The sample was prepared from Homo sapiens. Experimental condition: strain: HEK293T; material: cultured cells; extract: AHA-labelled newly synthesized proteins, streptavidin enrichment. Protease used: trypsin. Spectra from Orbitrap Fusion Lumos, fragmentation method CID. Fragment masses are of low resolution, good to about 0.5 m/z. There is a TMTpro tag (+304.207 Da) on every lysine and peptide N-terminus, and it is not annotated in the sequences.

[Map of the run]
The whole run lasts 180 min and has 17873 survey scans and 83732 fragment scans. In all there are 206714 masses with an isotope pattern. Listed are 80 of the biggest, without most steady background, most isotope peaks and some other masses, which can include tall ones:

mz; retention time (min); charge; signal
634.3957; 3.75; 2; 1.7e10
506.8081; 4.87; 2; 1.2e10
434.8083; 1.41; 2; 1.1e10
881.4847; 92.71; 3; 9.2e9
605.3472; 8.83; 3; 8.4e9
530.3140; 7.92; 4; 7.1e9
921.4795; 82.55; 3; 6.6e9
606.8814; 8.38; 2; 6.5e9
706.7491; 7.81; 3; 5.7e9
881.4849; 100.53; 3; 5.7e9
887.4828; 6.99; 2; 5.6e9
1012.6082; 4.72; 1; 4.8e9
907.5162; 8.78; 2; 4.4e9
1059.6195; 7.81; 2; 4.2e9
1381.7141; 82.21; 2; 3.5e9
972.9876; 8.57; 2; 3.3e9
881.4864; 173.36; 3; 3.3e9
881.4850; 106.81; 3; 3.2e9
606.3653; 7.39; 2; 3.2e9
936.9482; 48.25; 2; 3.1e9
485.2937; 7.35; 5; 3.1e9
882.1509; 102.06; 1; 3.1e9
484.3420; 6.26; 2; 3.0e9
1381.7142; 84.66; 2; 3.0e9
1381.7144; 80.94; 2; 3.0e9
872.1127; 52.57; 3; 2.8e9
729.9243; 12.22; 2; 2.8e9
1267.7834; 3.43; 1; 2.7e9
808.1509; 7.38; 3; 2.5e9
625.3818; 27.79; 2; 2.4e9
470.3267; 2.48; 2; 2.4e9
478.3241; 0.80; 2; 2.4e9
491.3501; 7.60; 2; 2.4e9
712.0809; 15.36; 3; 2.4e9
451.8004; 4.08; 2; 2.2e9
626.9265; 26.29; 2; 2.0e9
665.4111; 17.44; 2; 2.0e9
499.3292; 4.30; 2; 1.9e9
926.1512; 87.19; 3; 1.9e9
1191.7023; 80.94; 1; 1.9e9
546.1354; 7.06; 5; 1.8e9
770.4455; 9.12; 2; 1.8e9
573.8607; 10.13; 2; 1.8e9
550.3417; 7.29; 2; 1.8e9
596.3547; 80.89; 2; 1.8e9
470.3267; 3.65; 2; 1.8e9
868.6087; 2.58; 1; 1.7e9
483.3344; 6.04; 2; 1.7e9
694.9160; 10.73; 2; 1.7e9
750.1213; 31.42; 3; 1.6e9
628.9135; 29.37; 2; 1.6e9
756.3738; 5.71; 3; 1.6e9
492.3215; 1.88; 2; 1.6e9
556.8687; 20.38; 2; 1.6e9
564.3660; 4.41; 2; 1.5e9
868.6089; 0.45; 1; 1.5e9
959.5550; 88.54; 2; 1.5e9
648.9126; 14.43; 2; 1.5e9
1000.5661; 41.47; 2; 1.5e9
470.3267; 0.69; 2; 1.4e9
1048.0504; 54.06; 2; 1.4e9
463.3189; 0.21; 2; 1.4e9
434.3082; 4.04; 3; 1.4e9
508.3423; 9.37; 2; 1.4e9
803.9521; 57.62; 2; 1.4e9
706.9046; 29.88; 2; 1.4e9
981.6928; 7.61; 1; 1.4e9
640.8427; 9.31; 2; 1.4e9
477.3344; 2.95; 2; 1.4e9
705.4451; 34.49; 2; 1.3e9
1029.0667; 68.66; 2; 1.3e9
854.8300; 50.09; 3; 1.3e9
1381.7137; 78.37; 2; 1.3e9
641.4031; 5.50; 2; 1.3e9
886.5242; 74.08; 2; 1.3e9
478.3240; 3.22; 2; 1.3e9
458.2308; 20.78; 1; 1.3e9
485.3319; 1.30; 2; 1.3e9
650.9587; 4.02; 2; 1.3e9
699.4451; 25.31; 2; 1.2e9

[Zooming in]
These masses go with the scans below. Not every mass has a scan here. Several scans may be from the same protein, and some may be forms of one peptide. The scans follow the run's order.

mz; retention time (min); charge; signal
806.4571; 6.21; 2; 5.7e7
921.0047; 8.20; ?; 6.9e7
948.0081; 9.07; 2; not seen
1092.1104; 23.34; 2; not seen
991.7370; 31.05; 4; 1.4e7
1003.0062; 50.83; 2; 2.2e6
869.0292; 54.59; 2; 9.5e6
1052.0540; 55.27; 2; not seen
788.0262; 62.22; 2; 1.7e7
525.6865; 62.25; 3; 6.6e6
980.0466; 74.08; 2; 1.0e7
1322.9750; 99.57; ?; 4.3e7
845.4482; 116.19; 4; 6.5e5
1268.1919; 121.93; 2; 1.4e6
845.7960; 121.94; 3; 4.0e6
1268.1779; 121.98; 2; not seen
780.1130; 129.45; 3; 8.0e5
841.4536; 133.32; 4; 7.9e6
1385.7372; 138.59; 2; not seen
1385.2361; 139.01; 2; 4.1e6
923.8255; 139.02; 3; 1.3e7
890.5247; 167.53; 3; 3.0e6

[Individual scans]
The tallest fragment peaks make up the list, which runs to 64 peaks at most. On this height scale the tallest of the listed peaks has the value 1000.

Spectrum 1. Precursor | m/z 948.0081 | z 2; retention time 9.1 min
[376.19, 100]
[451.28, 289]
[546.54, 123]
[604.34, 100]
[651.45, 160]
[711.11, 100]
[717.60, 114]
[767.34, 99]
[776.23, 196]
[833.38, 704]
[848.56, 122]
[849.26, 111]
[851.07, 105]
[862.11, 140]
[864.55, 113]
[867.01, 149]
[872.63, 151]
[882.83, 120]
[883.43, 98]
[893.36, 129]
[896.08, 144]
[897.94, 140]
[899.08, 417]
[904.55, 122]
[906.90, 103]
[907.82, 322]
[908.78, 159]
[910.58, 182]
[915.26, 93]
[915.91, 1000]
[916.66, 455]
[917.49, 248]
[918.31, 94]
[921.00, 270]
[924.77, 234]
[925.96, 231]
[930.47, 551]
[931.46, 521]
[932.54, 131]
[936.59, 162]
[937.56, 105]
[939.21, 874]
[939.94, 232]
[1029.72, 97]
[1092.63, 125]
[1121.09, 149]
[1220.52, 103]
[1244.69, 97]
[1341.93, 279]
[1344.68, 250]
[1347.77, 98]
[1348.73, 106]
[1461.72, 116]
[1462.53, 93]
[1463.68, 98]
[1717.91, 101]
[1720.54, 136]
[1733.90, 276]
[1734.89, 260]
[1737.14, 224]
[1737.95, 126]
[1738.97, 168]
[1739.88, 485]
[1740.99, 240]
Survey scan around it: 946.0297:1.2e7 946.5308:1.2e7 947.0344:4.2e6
Rank 1: AQFPSTSGGSGYK
Confidence: very likely, 90%
Alternative assignments: none found
Fragment matches: 376.19 is b1; 451.28 is y1; 651.45 is b3; 872.63 is y6; 936.59 is b6; 937.56 is b6 iso1; 939.21 is prec-H2O++; 1244.69 is y10

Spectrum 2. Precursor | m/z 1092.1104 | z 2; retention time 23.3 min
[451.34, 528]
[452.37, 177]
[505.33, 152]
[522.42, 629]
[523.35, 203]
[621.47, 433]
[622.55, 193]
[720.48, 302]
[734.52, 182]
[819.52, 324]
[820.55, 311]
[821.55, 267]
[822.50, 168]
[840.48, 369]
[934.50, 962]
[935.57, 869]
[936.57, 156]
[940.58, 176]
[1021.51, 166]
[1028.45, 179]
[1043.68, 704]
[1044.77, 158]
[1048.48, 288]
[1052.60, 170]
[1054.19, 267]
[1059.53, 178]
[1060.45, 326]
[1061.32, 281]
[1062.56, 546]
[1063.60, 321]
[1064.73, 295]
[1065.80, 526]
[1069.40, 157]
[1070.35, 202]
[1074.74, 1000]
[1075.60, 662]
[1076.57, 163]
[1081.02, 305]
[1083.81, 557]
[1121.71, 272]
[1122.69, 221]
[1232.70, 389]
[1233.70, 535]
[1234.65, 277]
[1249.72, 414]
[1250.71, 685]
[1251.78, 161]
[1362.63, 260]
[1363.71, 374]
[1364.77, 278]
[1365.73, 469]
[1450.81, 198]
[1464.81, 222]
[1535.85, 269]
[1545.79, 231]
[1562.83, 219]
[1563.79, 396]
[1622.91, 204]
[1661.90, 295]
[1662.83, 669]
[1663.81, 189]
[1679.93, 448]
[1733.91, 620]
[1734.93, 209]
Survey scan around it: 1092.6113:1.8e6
Rank 1: SIGSAVDQGNESIVAK
Confidence: near certain, 99%
Alternative assignments: none found
Fragment matches: 451.34 is y1; 452.37 is y1 iso1; 505.33 is b2; 522.42 is y2; 523.35 is y2 iso1; 621.47 is y3; 622.55 is y3 iso1; 720.48 is b5; 734.52 is y4; 819.52 is b6; 821.55 is y5; 822.50 is y5 iso1; 934.50 is b7; 1062.56 is b8; 1063.60 is b8 iso1; 1121.71 is y8; 1122.69 is y8 iso1; 1233.70 is b10; 1234.65 is b10 iso1; 1249.72 is y9; 1362.63 is b11; 1364.77 is y10; 1545.79 is b13-NH3; 1562.83 is b13; 1661.90 is b14

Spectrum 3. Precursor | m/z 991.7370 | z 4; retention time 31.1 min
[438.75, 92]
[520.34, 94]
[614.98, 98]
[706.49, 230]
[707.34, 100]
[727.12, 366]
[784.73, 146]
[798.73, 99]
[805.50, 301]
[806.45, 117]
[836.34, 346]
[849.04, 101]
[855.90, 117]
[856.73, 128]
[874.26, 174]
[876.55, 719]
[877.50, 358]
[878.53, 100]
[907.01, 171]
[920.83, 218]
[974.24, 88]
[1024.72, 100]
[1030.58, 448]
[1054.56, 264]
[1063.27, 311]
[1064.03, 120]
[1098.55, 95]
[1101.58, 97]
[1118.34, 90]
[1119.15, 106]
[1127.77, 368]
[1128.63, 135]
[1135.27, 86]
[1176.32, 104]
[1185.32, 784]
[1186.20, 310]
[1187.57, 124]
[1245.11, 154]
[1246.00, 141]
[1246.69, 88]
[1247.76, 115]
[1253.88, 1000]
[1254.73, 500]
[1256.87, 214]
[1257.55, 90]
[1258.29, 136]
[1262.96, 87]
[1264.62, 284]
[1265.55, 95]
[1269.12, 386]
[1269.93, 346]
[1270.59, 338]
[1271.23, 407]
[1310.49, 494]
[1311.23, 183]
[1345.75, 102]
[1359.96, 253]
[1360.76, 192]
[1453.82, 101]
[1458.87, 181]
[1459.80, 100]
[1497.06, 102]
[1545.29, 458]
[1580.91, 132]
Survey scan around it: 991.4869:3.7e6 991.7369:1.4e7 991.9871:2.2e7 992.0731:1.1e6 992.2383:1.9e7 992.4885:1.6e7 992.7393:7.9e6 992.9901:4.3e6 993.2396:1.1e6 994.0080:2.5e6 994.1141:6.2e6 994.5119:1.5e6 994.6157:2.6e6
Rank 1: SQWVAPSSVVLHDEGQNEEDVEKEEETER
Confidence: near certain, 99%
Alternative assignments: none found
Fragment matches: 520.34 is b2; 706.49 is b3; 707.34 is b3 iso1; 727.12 is y9++; 798.73 is b12++; 805.50 is b4; 806.45 is b4 iso1; 836.34 is y18+++; 849.04 is y11++; 876.55 is b5; 877.50 is b5 iso1; 907.01 is y20+++; 920.83 is b14++; 1030.58 is y24+++; 1063.27 is y15++; 1101.58 is b24+++; 1127.77 is y16++; 1185.32 is y17++; 1187.57 is b26+++; 1246.69 is b9; 1247.76 is b20-H2O++; 1253.88 is y18++; 1256.87 is b20++; 1310.49 is y19++; 1345.75 is b10; 1359.96 is y20++; 1458.87 is b11; 1459.80 is b11 iso1

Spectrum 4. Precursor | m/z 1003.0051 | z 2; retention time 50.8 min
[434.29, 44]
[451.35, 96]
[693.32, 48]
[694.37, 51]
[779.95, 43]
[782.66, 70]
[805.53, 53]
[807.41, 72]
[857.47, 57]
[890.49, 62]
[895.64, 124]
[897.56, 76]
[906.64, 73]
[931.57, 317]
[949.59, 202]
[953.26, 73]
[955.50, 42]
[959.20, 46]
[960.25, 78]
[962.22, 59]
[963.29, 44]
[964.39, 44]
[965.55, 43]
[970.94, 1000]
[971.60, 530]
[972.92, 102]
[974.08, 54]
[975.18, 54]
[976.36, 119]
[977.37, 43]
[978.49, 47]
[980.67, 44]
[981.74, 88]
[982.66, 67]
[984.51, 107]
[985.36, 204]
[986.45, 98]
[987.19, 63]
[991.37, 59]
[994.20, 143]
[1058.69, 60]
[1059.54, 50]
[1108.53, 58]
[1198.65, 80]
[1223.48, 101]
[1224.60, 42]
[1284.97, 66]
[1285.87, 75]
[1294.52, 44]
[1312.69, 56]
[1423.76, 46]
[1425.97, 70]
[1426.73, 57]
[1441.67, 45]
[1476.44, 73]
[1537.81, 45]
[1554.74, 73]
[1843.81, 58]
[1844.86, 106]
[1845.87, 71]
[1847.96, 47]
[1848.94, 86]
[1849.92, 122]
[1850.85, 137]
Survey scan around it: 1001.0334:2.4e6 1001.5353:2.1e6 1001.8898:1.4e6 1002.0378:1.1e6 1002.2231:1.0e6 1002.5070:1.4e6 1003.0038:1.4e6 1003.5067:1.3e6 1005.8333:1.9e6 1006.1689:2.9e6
Rank 1: EEEDWDDAFIK
Confidence: very likely, 90%
Alternative assignments: none found
Fragment matches: 451.35 is y1; 694.37 is y3-NH3; 782.66 is y4; 807.41 is b4; 897.56 is y5; 994.20 is prec-H2O++; 1108.53 is b6; 1198.65 is y7; 1223.48 is b7; 1224.60 is b7 iso1; 1294.52 is b8; 1423.76 is b9-H2O; 1441.67 is b9

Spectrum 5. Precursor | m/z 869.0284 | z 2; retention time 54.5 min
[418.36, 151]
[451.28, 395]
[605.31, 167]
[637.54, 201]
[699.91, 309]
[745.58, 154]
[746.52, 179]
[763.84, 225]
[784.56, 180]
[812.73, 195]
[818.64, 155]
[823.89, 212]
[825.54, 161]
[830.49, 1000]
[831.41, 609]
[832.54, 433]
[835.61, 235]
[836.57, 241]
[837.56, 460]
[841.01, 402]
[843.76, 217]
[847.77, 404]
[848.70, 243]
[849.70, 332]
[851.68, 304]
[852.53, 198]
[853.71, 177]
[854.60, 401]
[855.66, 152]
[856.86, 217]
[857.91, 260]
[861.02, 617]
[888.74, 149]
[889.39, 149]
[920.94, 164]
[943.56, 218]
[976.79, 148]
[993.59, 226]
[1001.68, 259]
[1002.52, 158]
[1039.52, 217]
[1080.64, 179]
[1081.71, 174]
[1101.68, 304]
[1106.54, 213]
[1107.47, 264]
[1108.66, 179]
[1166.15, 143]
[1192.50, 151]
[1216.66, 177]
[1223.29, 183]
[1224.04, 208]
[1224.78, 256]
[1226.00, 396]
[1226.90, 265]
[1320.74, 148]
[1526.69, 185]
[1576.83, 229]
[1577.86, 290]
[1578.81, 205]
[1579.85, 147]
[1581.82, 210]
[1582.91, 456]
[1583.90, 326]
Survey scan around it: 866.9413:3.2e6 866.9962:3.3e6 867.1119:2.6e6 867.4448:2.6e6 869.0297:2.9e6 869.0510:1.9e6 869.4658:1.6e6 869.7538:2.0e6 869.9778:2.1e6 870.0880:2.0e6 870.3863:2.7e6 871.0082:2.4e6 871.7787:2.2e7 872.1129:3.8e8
Rank 1: ILVDQQVWK
Confidence: very likely, 90%
Alternative assignments: none found
Fragment matches: 418.36 is b1; 451.28 is y1; 637.54 is y2; 745.58 is b4; 1001.68 is b6; 1002.52 is b6 iso1; 1107.47 is y6; 1108.66 is y6 iso1

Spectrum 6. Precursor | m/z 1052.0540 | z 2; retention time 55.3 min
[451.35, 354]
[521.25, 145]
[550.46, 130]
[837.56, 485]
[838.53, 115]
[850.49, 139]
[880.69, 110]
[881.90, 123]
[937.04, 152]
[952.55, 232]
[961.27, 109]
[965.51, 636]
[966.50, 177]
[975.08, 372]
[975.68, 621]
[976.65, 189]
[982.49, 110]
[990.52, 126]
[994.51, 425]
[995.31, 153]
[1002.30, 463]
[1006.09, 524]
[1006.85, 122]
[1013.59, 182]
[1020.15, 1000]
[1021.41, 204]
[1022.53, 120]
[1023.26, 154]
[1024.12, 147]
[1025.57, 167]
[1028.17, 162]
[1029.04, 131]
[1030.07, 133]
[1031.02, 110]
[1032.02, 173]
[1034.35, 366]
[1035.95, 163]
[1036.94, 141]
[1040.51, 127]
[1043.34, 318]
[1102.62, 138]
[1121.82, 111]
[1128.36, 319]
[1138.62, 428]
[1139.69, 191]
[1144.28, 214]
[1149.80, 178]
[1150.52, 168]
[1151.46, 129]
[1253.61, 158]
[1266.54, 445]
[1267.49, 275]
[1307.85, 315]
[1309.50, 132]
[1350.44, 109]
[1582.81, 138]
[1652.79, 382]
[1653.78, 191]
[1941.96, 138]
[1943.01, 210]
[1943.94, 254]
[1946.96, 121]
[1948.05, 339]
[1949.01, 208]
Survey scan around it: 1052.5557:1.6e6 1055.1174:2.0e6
Rank 1: TDESLDWDSSLVK
Confidence: near certain, 99%
Alternative assignments: none found
Fragment matches: 451.35 is y1; 521.25 is b2; 550.46 is y2; 837.56 is y5; 838.53 is y5 iso1; 850.49 is b5; 952.55 is y6; 965.51 is b6; 966.50 is b6 iso1; 1043.34 is prec-H2O++; 1138.62 is y7; 1139.69 is y7 iso1; 1253.61 is y8; 1266.54 is b8; 1267.49 is b8 iso1; 1582.81 is y11; 1652.79 is b12; 1653.78 is b12 iso1

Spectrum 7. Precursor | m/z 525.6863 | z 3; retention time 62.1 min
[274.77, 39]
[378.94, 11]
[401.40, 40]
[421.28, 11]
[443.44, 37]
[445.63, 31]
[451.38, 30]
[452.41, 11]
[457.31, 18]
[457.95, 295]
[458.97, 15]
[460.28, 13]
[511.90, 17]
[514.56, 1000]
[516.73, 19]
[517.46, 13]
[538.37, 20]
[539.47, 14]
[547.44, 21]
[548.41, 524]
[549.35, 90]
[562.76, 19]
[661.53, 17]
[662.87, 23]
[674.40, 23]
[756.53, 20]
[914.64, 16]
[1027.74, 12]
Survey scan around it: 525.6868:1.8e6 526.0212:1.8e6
Rank 1: NAIVVLIPK
Confidence: very likely, 90%
Alternative assignments: none found
Fragment matches: 274.77 is y2++; 401.40 is b5++; 451.38 is y1; 452.41 is y1 iso1; 457.95 is b6++; 514.56 is b7++; 548.41 is y2; 549.35 is y2 iso1; 661.53 is y3; 914.64 is b6; 1027.74 is b7

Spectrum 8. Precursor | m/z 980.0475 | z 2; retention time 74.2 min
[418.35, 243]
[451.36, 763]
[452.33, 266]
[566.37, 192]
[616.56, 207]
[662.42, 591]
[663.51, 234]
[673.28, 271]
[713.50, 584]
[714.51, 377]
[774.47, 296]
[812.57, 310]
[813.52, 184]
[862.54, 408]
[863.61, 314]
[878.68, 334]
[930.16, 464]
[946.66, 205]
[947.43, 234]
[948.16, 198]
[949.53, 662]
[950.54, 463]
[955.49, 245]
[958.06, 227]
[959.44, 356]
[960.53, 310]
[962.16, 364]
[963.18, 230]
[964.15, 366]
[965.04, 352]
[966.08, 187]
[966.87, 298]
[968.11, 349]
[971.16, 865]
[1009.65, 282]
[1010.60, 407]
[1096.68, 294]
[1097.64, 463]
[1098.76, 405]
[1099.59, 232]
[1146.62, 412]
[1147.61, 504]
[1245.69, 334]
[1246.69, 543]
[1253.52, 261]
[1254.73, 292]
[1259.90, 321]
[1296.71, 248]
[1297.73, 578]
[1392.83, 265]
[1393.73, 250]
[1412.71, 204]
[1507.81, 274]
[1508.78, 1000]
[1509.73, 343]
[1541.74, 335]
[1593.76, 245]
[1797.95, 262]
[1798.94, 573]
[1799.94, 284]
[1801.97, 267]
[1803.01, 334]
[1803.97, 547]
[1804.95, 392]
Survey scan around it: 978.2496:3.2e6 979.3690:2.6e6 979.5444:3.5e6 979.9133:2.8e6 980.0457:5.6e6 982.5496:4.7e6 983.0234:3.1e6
Rank 1: IEDTVFHVFDK via the M+1 peak
Confidence: near certain, 99%
Alternative assignments: none found
Fragment matches: 418.35 is b1; 451.36 is y1; 452.33 is y1 iso1; 566.37 is y2; 662.42 is b3; 663.51 is b3 iso1; 713.50 is y3; 812.57 is y4; 813.52 is y4 iso1; 862.54 is b5; 949.53 is y5; 950.54 is y5 iso1; 1009.65 is b6; 1096.68 is y6; 1146.62 is b7; 1245.69 is b8; 1296.71 is y8; 1392.83 is b9; 1393.73 is b9 iso1; 1507.81 is b10

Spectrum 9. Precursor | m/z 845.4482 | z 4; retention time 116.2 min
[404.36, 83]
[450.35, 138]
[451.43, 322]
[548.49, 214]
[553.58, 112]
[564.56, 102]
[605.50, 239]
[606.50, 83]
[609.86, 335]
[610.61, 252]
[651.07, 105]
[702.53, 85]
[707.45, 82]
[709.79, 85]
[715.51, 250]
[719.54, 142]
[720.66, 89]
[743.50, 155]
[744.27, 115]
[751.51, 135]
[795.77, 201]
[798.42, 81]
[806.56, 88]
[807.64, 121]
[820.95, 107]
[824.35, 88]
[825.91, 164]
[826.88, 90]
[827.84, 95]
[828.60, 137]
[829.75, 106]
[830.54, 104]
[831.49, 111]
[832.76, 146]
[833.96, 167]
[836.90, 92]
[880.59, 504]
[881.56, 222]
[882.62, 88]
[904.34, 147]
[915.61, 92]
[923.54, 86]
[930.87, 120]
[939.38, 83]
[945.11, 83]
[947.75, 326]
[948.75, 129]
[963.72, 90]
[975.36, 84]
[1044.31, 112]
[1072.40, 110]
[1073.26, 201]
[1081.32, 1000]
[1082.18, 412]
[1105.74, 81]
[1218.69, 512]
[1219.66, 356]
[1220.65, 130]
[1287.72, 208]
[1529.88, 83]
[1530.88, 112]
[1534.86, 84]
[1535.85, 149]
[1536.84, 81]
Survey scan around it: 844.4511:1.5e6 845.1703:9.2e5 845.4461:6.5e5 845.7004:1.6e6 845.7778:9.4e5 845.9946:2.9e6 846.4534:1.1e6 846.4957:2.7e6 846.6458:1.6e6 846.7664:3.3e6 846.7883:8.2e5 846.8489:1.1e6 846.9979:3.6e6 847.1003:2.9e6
Rank 1: M(+15.99)SLVEPQIPGISIPTDTSNMDLNGPK
Confidence: very likely, 90%
Alternative assignments: none found
Fragment matches: 451.43 is y1; 548.49 is y2; 605.50 is y3; 606.50 is y3 iso1; 609.86 is b8++; 702.53 is y4-NH3; 719.54 is y4; 751.51 is b4; 832.76 is y5; 880.59 is b5; 881.56 is b5 iso1; 904.34 is y14++; 947.75 is y15++ or y6; 1081.32 is y18++; 1105.74 is b7; 1218.69 is b8; 1219.66 is b8 iso1

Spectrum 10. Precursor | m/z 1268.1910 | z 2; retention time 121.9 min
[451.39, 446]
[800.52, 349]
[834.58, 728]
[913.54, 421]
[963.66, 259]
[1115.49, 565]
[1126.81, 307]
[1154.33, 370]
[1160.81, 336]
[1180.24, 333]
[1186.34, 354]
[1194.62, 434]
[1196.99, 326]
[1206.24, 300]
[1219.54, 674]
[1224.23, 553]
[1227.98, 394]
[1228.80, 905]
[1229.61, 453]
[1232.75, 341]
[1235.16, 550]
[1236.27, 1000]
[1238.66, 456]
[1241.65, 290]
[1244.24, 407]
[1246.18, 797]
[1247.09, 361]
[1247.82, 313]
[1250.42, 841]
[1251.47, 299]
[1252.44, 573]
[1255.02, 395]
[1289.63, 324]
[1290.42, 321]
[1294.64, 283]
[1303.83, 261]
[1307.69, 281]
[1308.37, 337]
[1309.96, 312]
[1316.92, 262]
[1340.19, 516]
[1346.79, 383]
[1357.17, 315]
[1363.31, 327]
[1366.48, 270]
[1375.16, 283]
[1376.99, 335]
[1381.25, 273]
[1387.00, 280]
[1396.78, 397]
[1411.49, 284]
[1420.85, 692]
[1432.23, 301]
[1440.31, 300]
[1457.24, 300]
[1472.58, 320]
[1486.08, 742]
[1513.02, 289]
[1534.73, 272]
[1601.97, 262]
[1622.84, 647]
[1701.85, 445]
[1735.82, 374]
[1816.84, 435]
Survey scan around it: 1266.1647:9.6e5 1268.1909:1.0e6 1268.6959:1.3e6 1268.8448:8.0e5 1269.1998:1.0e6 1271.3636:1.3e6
Rank 1: LSTIDESGSILSDISFDK
Confidence: near certain, 99%
Alternative assignments: none found
Fragment matches: 451.39 is y1; 800.52 is y4; 834.58 is b5; 913.54 is y5; 963.66 is b6; 1115.49 is y7; 1194.62 is b9; 1228.80 is y8; 1229.61 is y8 iso1; 1307.69 is b10; 1420.85 is b11; 1486.08 is y11; 1622.84 is b13; 1701.85 is y13; 1735.82 is b14; 1816.84 is y14

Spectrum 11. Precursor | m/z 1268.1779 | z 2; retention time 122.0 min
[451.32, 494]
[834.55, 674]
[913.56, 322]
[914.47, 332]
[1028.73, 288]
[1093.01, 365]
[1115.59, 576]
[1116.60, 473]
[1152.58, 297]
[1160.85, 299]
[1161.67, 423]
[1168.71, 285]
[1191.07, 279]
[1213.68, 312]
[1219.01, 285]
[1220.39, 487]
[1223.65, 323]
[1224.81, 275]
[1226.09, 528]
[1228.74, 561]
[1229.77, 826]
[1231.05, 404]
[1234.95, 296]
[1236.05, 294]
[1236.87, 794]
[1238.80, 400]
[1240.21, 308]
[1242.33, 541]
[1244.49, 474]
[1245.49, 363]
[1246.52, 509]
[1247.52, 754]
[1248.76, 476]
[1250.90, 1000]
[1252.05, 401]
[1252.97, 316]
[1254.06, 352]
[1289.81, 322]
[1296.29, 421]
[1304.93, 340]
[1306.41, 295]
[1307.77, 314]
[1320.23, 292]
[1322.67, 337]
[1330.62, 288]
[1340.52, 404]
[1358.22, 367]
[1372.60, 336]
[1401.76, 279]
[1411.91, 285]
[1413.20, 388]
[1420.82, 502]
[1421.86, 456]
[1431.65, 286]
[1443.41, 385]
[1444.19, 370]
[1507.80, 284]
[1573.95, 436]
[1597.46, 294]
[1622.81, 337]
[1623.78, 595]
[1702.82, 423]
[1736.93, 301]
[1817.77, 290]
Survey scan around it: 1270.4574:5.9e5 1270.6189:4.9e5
The same precursor as scan 10 and at about the same time. Recurring here: that scan's b5, b10, b11, b13, y1, y5, y7 and y8.
Rank 1: LSTIDESGSILSDISFDK
Confidence: very likely, 90%
Alternative assignments: none found
Fragment matches: 451.32 is y1; 834.55 is b5; 913.56 is y5; 1028.73 is y6; 1115.59 is y7; 1116.60 is y7 iso1; 1228.74 is y8; 1307.77 is b10; 1420.82 is b11; 1421.86 is b11 iso1; 1507.80 is b12; 1622.81 is b13

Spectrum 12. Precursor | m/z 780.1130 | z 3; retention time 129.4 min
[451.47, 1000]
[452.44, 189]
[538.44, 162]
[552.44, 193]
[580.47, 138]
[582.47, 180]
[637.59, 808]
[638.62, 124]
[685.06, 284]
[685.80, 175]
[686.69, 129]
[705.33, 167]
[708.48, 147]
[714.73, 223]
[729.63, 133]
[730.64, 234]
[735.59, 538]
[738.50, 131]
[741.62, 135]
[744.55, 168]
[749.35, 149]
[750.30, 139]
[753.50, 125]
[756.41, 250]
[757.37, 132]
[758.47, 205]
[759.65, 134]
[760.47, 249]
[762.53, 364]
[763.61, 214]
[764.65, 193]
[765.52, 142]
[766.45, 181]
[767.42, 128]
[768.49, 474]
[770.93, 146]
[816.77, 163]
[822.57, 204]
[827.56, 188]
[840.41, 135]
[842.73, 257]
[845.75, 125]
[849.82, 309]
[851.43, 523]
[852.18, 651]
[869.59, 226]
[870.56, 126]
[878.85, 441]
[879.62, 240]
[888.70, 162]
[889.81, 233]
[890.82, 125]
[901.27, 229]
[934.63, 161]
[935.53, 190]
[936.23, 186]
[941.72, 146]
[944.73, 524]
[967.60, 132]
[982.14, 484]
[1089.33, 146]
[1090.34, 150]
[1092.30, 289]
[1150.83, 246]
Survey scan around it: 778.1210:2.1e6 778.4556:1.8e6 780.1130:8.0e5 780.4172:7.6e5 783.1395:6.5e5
Rank 1: VAEVLSSLLGGEGHFSK
Confidence: very likely, 90%
Alternative assignments: none found
Fragment matches: 451.47 is y1; 452.44 is y1 iso1; 538.44 is y2; 552.44 is b8++; 637.59 is b10++; 730.64 is b12++; 822.57 is y4; 827.56 is b14++; 901.27 is b15++; 944.73 is b16++

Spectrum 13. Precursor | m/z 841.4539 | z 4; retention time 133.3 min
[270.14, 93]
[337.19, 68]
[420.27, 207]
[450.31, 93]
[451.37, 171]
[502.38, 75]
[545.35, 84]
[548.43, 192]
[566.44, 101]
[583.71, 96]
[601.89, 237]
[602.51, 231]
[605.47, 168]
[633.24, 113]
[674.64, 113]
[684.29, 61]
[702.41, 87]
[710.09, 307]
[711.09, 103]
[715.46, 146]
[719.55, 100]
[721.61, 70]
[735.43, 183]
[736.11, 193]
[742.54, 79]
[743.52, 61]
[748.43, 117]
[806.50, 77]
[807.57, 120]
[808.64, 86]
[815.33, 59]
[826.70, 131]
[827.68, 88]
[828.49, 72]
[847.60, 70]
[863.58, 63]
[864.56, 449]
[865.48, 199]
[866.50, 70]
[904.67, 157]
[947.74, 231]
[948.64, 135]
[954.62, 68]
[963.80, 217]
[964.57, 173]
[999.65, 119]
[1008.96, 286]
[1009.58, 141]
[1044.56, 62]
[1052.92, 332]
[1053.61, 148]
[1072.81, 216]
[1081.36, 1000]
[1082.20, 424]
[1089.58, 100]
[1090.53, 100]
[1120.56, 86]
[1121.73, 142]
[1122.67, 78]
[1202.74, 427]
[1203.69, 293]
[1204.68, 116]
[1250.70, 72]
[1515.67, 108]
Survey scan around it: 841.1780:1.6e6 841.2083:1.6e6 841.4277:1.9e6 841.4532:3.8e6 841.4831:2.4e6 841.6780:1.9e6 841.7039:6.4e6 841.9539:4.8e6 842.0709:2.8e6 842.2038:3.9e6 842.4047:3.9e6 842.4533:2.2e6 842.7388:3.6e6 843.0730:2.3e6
Relative to scan 9, the neutral mass is about 15.98 Da lighter. Recurring here: that scan's y1, y2, y3, y4 and y18++. Shifted by that mass, divided by the ion's charge: that scan's b4 to 735.43, b5 to 864.56, b7 to 1089.58, b8 to 1202.74, b8++ to 601.89.
Rank 1: MSLVEPQIPGISIPTDTSNMDLNGPK
Confidence: very likely, 90%
Alternative assignments: none found
Fragment matches: 451.37 is y1; 545.35 is b7++; 548.43 is y2; 601.89 is b8++; 605.47 is y3; 702.41 is y4-NH3; 719.55 is y4; 735.43 is b4; 748.43 is y11++; 826.70 is b13-H2O++; 847.60 is y13++; 864.56 is b5; 865.48 is b5 iso1; 947.74 is y15++ or y6; 1081.36 is y18++; 1089.58 is b7; 1202.74 is b8; 1203.69 is b8 iso1

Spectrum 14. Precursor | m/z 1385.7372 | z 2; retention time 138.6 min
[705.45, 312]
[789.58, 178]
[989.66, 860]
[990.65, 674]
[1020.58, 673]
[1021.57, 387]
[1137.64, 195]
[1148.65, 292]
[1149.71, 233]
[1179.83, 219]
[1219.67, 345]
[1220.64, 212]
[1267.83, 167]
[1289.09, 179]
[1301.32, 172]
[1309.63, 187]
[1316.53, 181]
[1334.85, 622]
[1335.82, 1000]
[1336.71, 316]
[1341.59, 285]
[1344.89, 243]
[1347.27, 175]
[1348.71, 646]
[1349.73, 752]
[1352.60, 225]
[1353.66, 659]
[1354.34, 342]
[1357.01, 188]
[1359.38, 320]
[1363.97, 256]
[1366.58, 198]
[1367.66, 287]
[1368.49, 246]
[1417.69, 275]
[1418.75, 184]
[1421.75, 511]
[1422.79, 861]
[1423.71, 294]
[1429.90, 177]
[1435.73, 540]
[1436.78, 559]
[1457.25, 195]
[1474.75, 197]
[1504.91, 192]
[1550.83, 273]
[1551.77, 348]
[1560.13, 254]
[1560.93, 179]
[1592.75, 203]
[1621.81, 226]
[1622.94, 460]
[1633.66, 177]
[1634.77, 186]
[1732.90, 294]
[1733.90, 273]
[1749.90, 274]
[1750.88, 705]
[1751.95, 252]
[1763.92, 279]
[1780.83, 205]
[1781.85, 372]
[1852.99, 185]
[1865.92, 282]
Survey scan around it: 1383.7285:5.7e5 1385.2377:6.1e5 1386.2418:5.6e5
Rank 1: SLAESLDQAESPTFPYLNTLLR via the M+1 peak
Confidence: toss-up, 55%
Alternative assignments: SLAESLDQAESPTFPYLN(+0.98)TLLR (long shot, 30%)
Fragment matches, taking the likeliest candidate: 705.45 is b4; 989.66 is y8 or y17++; 1020.58 is b7; 1021.57 is b7 iso1; 1148.65 is b8; 1149.71 is b8 iso1; 1219.67 is b9; 1220.64 is b9 iso1; 1334.85 is y11; 1348.71 is b10; 1417.69 is b11-H2O; 1421.75 is y12; 1435.73 is b11; 1436.78 is b11 iso1; 1550.83 is y13; 1621.81 is y14; 1732.90 is y15-NH3; 1733.90 is y15-NH3 iso1; 1749.90 is y15; 1763.92 is b14-NH3; 1780.83 is b14

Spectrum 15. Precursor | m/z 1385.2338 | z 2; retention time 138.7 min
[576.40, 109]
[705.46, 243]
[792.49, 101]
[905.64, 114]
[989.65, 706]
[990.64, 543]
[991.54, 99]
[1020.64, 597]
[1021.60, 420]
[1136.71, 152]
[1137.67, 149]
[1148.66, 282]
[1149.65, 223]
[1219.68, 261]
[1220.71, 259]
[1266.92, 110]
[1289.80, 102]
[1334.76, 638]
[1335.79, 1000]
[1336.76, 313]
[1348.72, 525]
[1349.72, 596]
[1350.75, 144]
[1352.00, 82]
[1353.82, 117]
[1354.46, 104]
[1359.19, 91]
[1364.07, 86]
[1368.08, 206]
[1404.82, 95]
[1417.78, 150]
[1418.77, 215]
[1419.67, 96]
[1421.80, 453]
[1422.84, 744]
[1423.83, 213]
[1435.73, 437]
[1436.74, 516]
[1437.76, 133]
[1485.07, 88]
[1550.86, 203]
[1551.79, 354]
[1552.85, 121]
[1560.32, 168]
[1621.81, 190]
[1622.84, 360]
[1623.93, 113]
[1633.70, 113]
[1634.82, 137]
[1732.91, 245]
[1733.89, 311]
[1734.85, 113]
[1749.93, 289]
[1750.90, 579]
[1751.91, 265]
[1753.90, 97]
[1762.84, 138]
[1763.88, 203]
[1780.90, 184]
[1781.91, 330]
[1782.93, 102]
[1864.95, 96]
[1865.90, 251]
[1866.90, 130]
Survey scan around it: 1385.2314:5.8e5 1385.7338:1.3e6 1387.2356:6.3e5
Rank 1: SLAESLDQAESPTFPYLNTLLR
Confidence: near certain, 99%
Alternative assignments: none found
Fragment matches: 576.40 is b3; 705.46 is b4; 792.49 is b5; 905.64 is b6; 989.65 is y8 or y17++; 1020.64 is b7; 1021.60 is b7 iso1; 1136.71 is y9; 1148.66 is b8; 1149.65 is b8 iso1; 1219.68 is b9; 1334.76 is y11; 1348.72 is b10; 1404.82 is y12-NH3; 1417.78 is b11-H2O; 1418.77 is b11-NH3; 1419.67 is b11-NH3 iso1; 1421.80 is y12; 1435.73 is b11; 1550.86 is y13; 1621.81 is y14; 1633.70 is b13; 1634.82 is b13 iso1; 1732.91 is y15-NH3; 1733.89 is y15-NH3 iso1; 1749.93 is y15; 1762.84 is b14-H2O; 1763.88 is b14-NH3; 1780.90 is b14; 1864.95 is y16

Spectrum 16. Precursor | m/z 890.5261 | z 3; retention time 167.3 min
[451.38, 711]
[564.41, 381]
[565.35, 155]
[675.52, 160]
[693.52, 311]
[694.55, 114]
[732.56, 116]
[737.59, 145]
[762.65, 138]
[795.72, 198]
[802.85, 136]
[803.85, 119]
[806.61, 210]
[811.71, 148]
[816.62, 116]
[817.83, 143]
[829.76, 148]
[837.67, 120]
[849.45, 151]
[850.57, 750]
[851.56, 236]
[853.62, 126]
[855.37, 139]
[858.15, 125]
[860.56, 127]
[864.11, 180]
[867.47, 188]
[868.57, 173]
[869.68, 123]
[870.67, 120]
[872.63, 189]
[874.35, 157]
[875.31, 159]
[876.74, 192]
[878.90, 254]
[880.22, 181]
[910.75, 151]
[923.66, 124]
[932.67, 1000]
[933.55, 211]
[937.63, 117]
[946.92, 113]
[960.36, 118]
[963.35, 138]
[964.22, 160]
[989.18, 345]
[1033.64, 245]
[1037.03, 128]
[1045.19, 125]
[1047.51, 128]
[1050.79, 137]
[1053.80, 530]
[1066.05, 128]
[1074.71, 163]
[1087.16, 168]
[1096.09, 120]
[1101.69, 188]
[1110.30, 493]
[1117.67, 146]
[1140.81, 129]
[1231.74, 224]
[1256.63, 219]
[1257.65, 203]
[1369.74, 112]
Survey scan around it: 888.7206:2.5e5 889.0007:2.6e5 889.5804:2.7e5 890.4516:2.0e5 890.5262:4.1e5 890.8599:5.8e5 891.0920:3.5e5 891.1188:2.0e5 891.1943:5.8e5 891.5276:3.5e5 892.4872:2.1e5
Rank 1: IFTALPLGNPIYQMLELK
Confidence: near certain, 99%
Alternative assignments: none found
Fragment matches: 451.38 is y1; 564.41 is y2; 675.52 is y3-H2O; 693.52 is y3; 694.55 is y3 iso1; 737.59 is b4; 806.61 is y4; 850.57 is b5; 851.56 is b5 iso1; 858.15 is b13-H2O++; 910.75 is y13++; 923.66 is b14-H2O++; 932.67 is b14++; 937.63 is y5; 989.18 is b15++; 1053.80 is b16++; 1110.30 is b17++; 1117.67 is b8 or y17-H2O++; 1231.74 is b9

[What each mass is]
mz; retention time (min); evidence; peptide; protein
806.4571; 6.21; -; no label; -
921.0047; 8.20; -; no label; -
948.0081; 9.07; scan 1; AQFPSTSGGSGYK; ZCCHC12
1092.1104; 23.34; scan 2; SIGSAVDQGNESIVAK; RACGAP1
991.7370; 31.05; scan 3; SQWVAPSSVVLHDEGQNEEDVEKEEETER; DIS3
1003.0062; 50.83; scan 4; EEEDWDDAFIK; ZCCHC12 (or a close relative)
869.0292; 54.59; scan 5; ILVDQQVWK; FASTKD2
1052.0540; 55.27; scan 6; TDESLDWDSSLVK; RACGAP1
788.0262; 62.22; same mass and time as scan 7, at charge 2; NAIVVLIPK; DIS3
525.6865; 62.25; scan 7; NAIVVLIPK; DIS3
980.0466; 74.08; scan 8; IEDTVFHVFDK via the M+1 peak; DIS3
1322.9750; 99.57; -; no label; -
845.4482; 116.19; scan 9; M(+15.99)SLVEPQIPGISIPTDTSNMDLNGPK; DIS3
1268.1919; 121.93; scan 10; LSTIDESGSILSDISFDK; RACGAP1
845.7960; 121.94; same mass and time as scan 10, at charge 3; LSTIDESGSILSDISFDK; RACGAP1
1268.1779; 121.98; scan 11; LSTIDESGSILSDISFDK; RACGAP1
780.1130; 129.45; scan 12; VAEVLSSLLGGEGHFSK; FASTKD2
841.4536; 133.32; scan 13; MSLVEPQIPGISIPTDTSNMDLNGPK; DIS3
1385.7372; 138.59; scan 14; SLAESLDQAESPTFPYLNTLLR via the M+1 peak (uncertain); DIS3
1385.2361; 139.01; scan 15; SLAESLDQAESPTFPYLNTLLR; DIS3
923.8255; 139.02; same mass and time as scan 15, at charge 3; SLAESLDQAESPTFPYLNTLLR; DIS3
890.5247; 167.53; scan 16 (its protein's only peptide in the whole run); IFTALPLGNPIYQMLELK; FPGT (rests on one peptide)

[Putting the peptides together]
- Scans 1 and 4: 2 peptides of Zinc finger CCHC domain-containing protein 12 (ZCCHC12, Q6PEW1). These scans cover residues 218-228 and 316-328 of its 402 residues. 1 of the peptides could also come from a close relative.
- Scans 2, 6, 10 and 11: 3 peptides of Rac GTPase-activating protein 1 (RACGAP1, Q9H0H5). These scans cover residues 143-173 and 203-218 of its 632 residues.
- Scans 3, 7, 8, 9, 13, 14 and 15: 5 peptides of Exosome complex exonuclease RRP44 (DIS3, Q9Y2L1). These scans cover residues 300-328, 720-741, 858-866, 896-906 and 925-950 of its 958 residues.
- Scans 5 and 12: 2 peptides of FAST kinase domain-containing protein 2, mitochondrial (FASTKD2, Q9NYY8). These scans cover residues 295-303 and 578-594 of its 710 residues.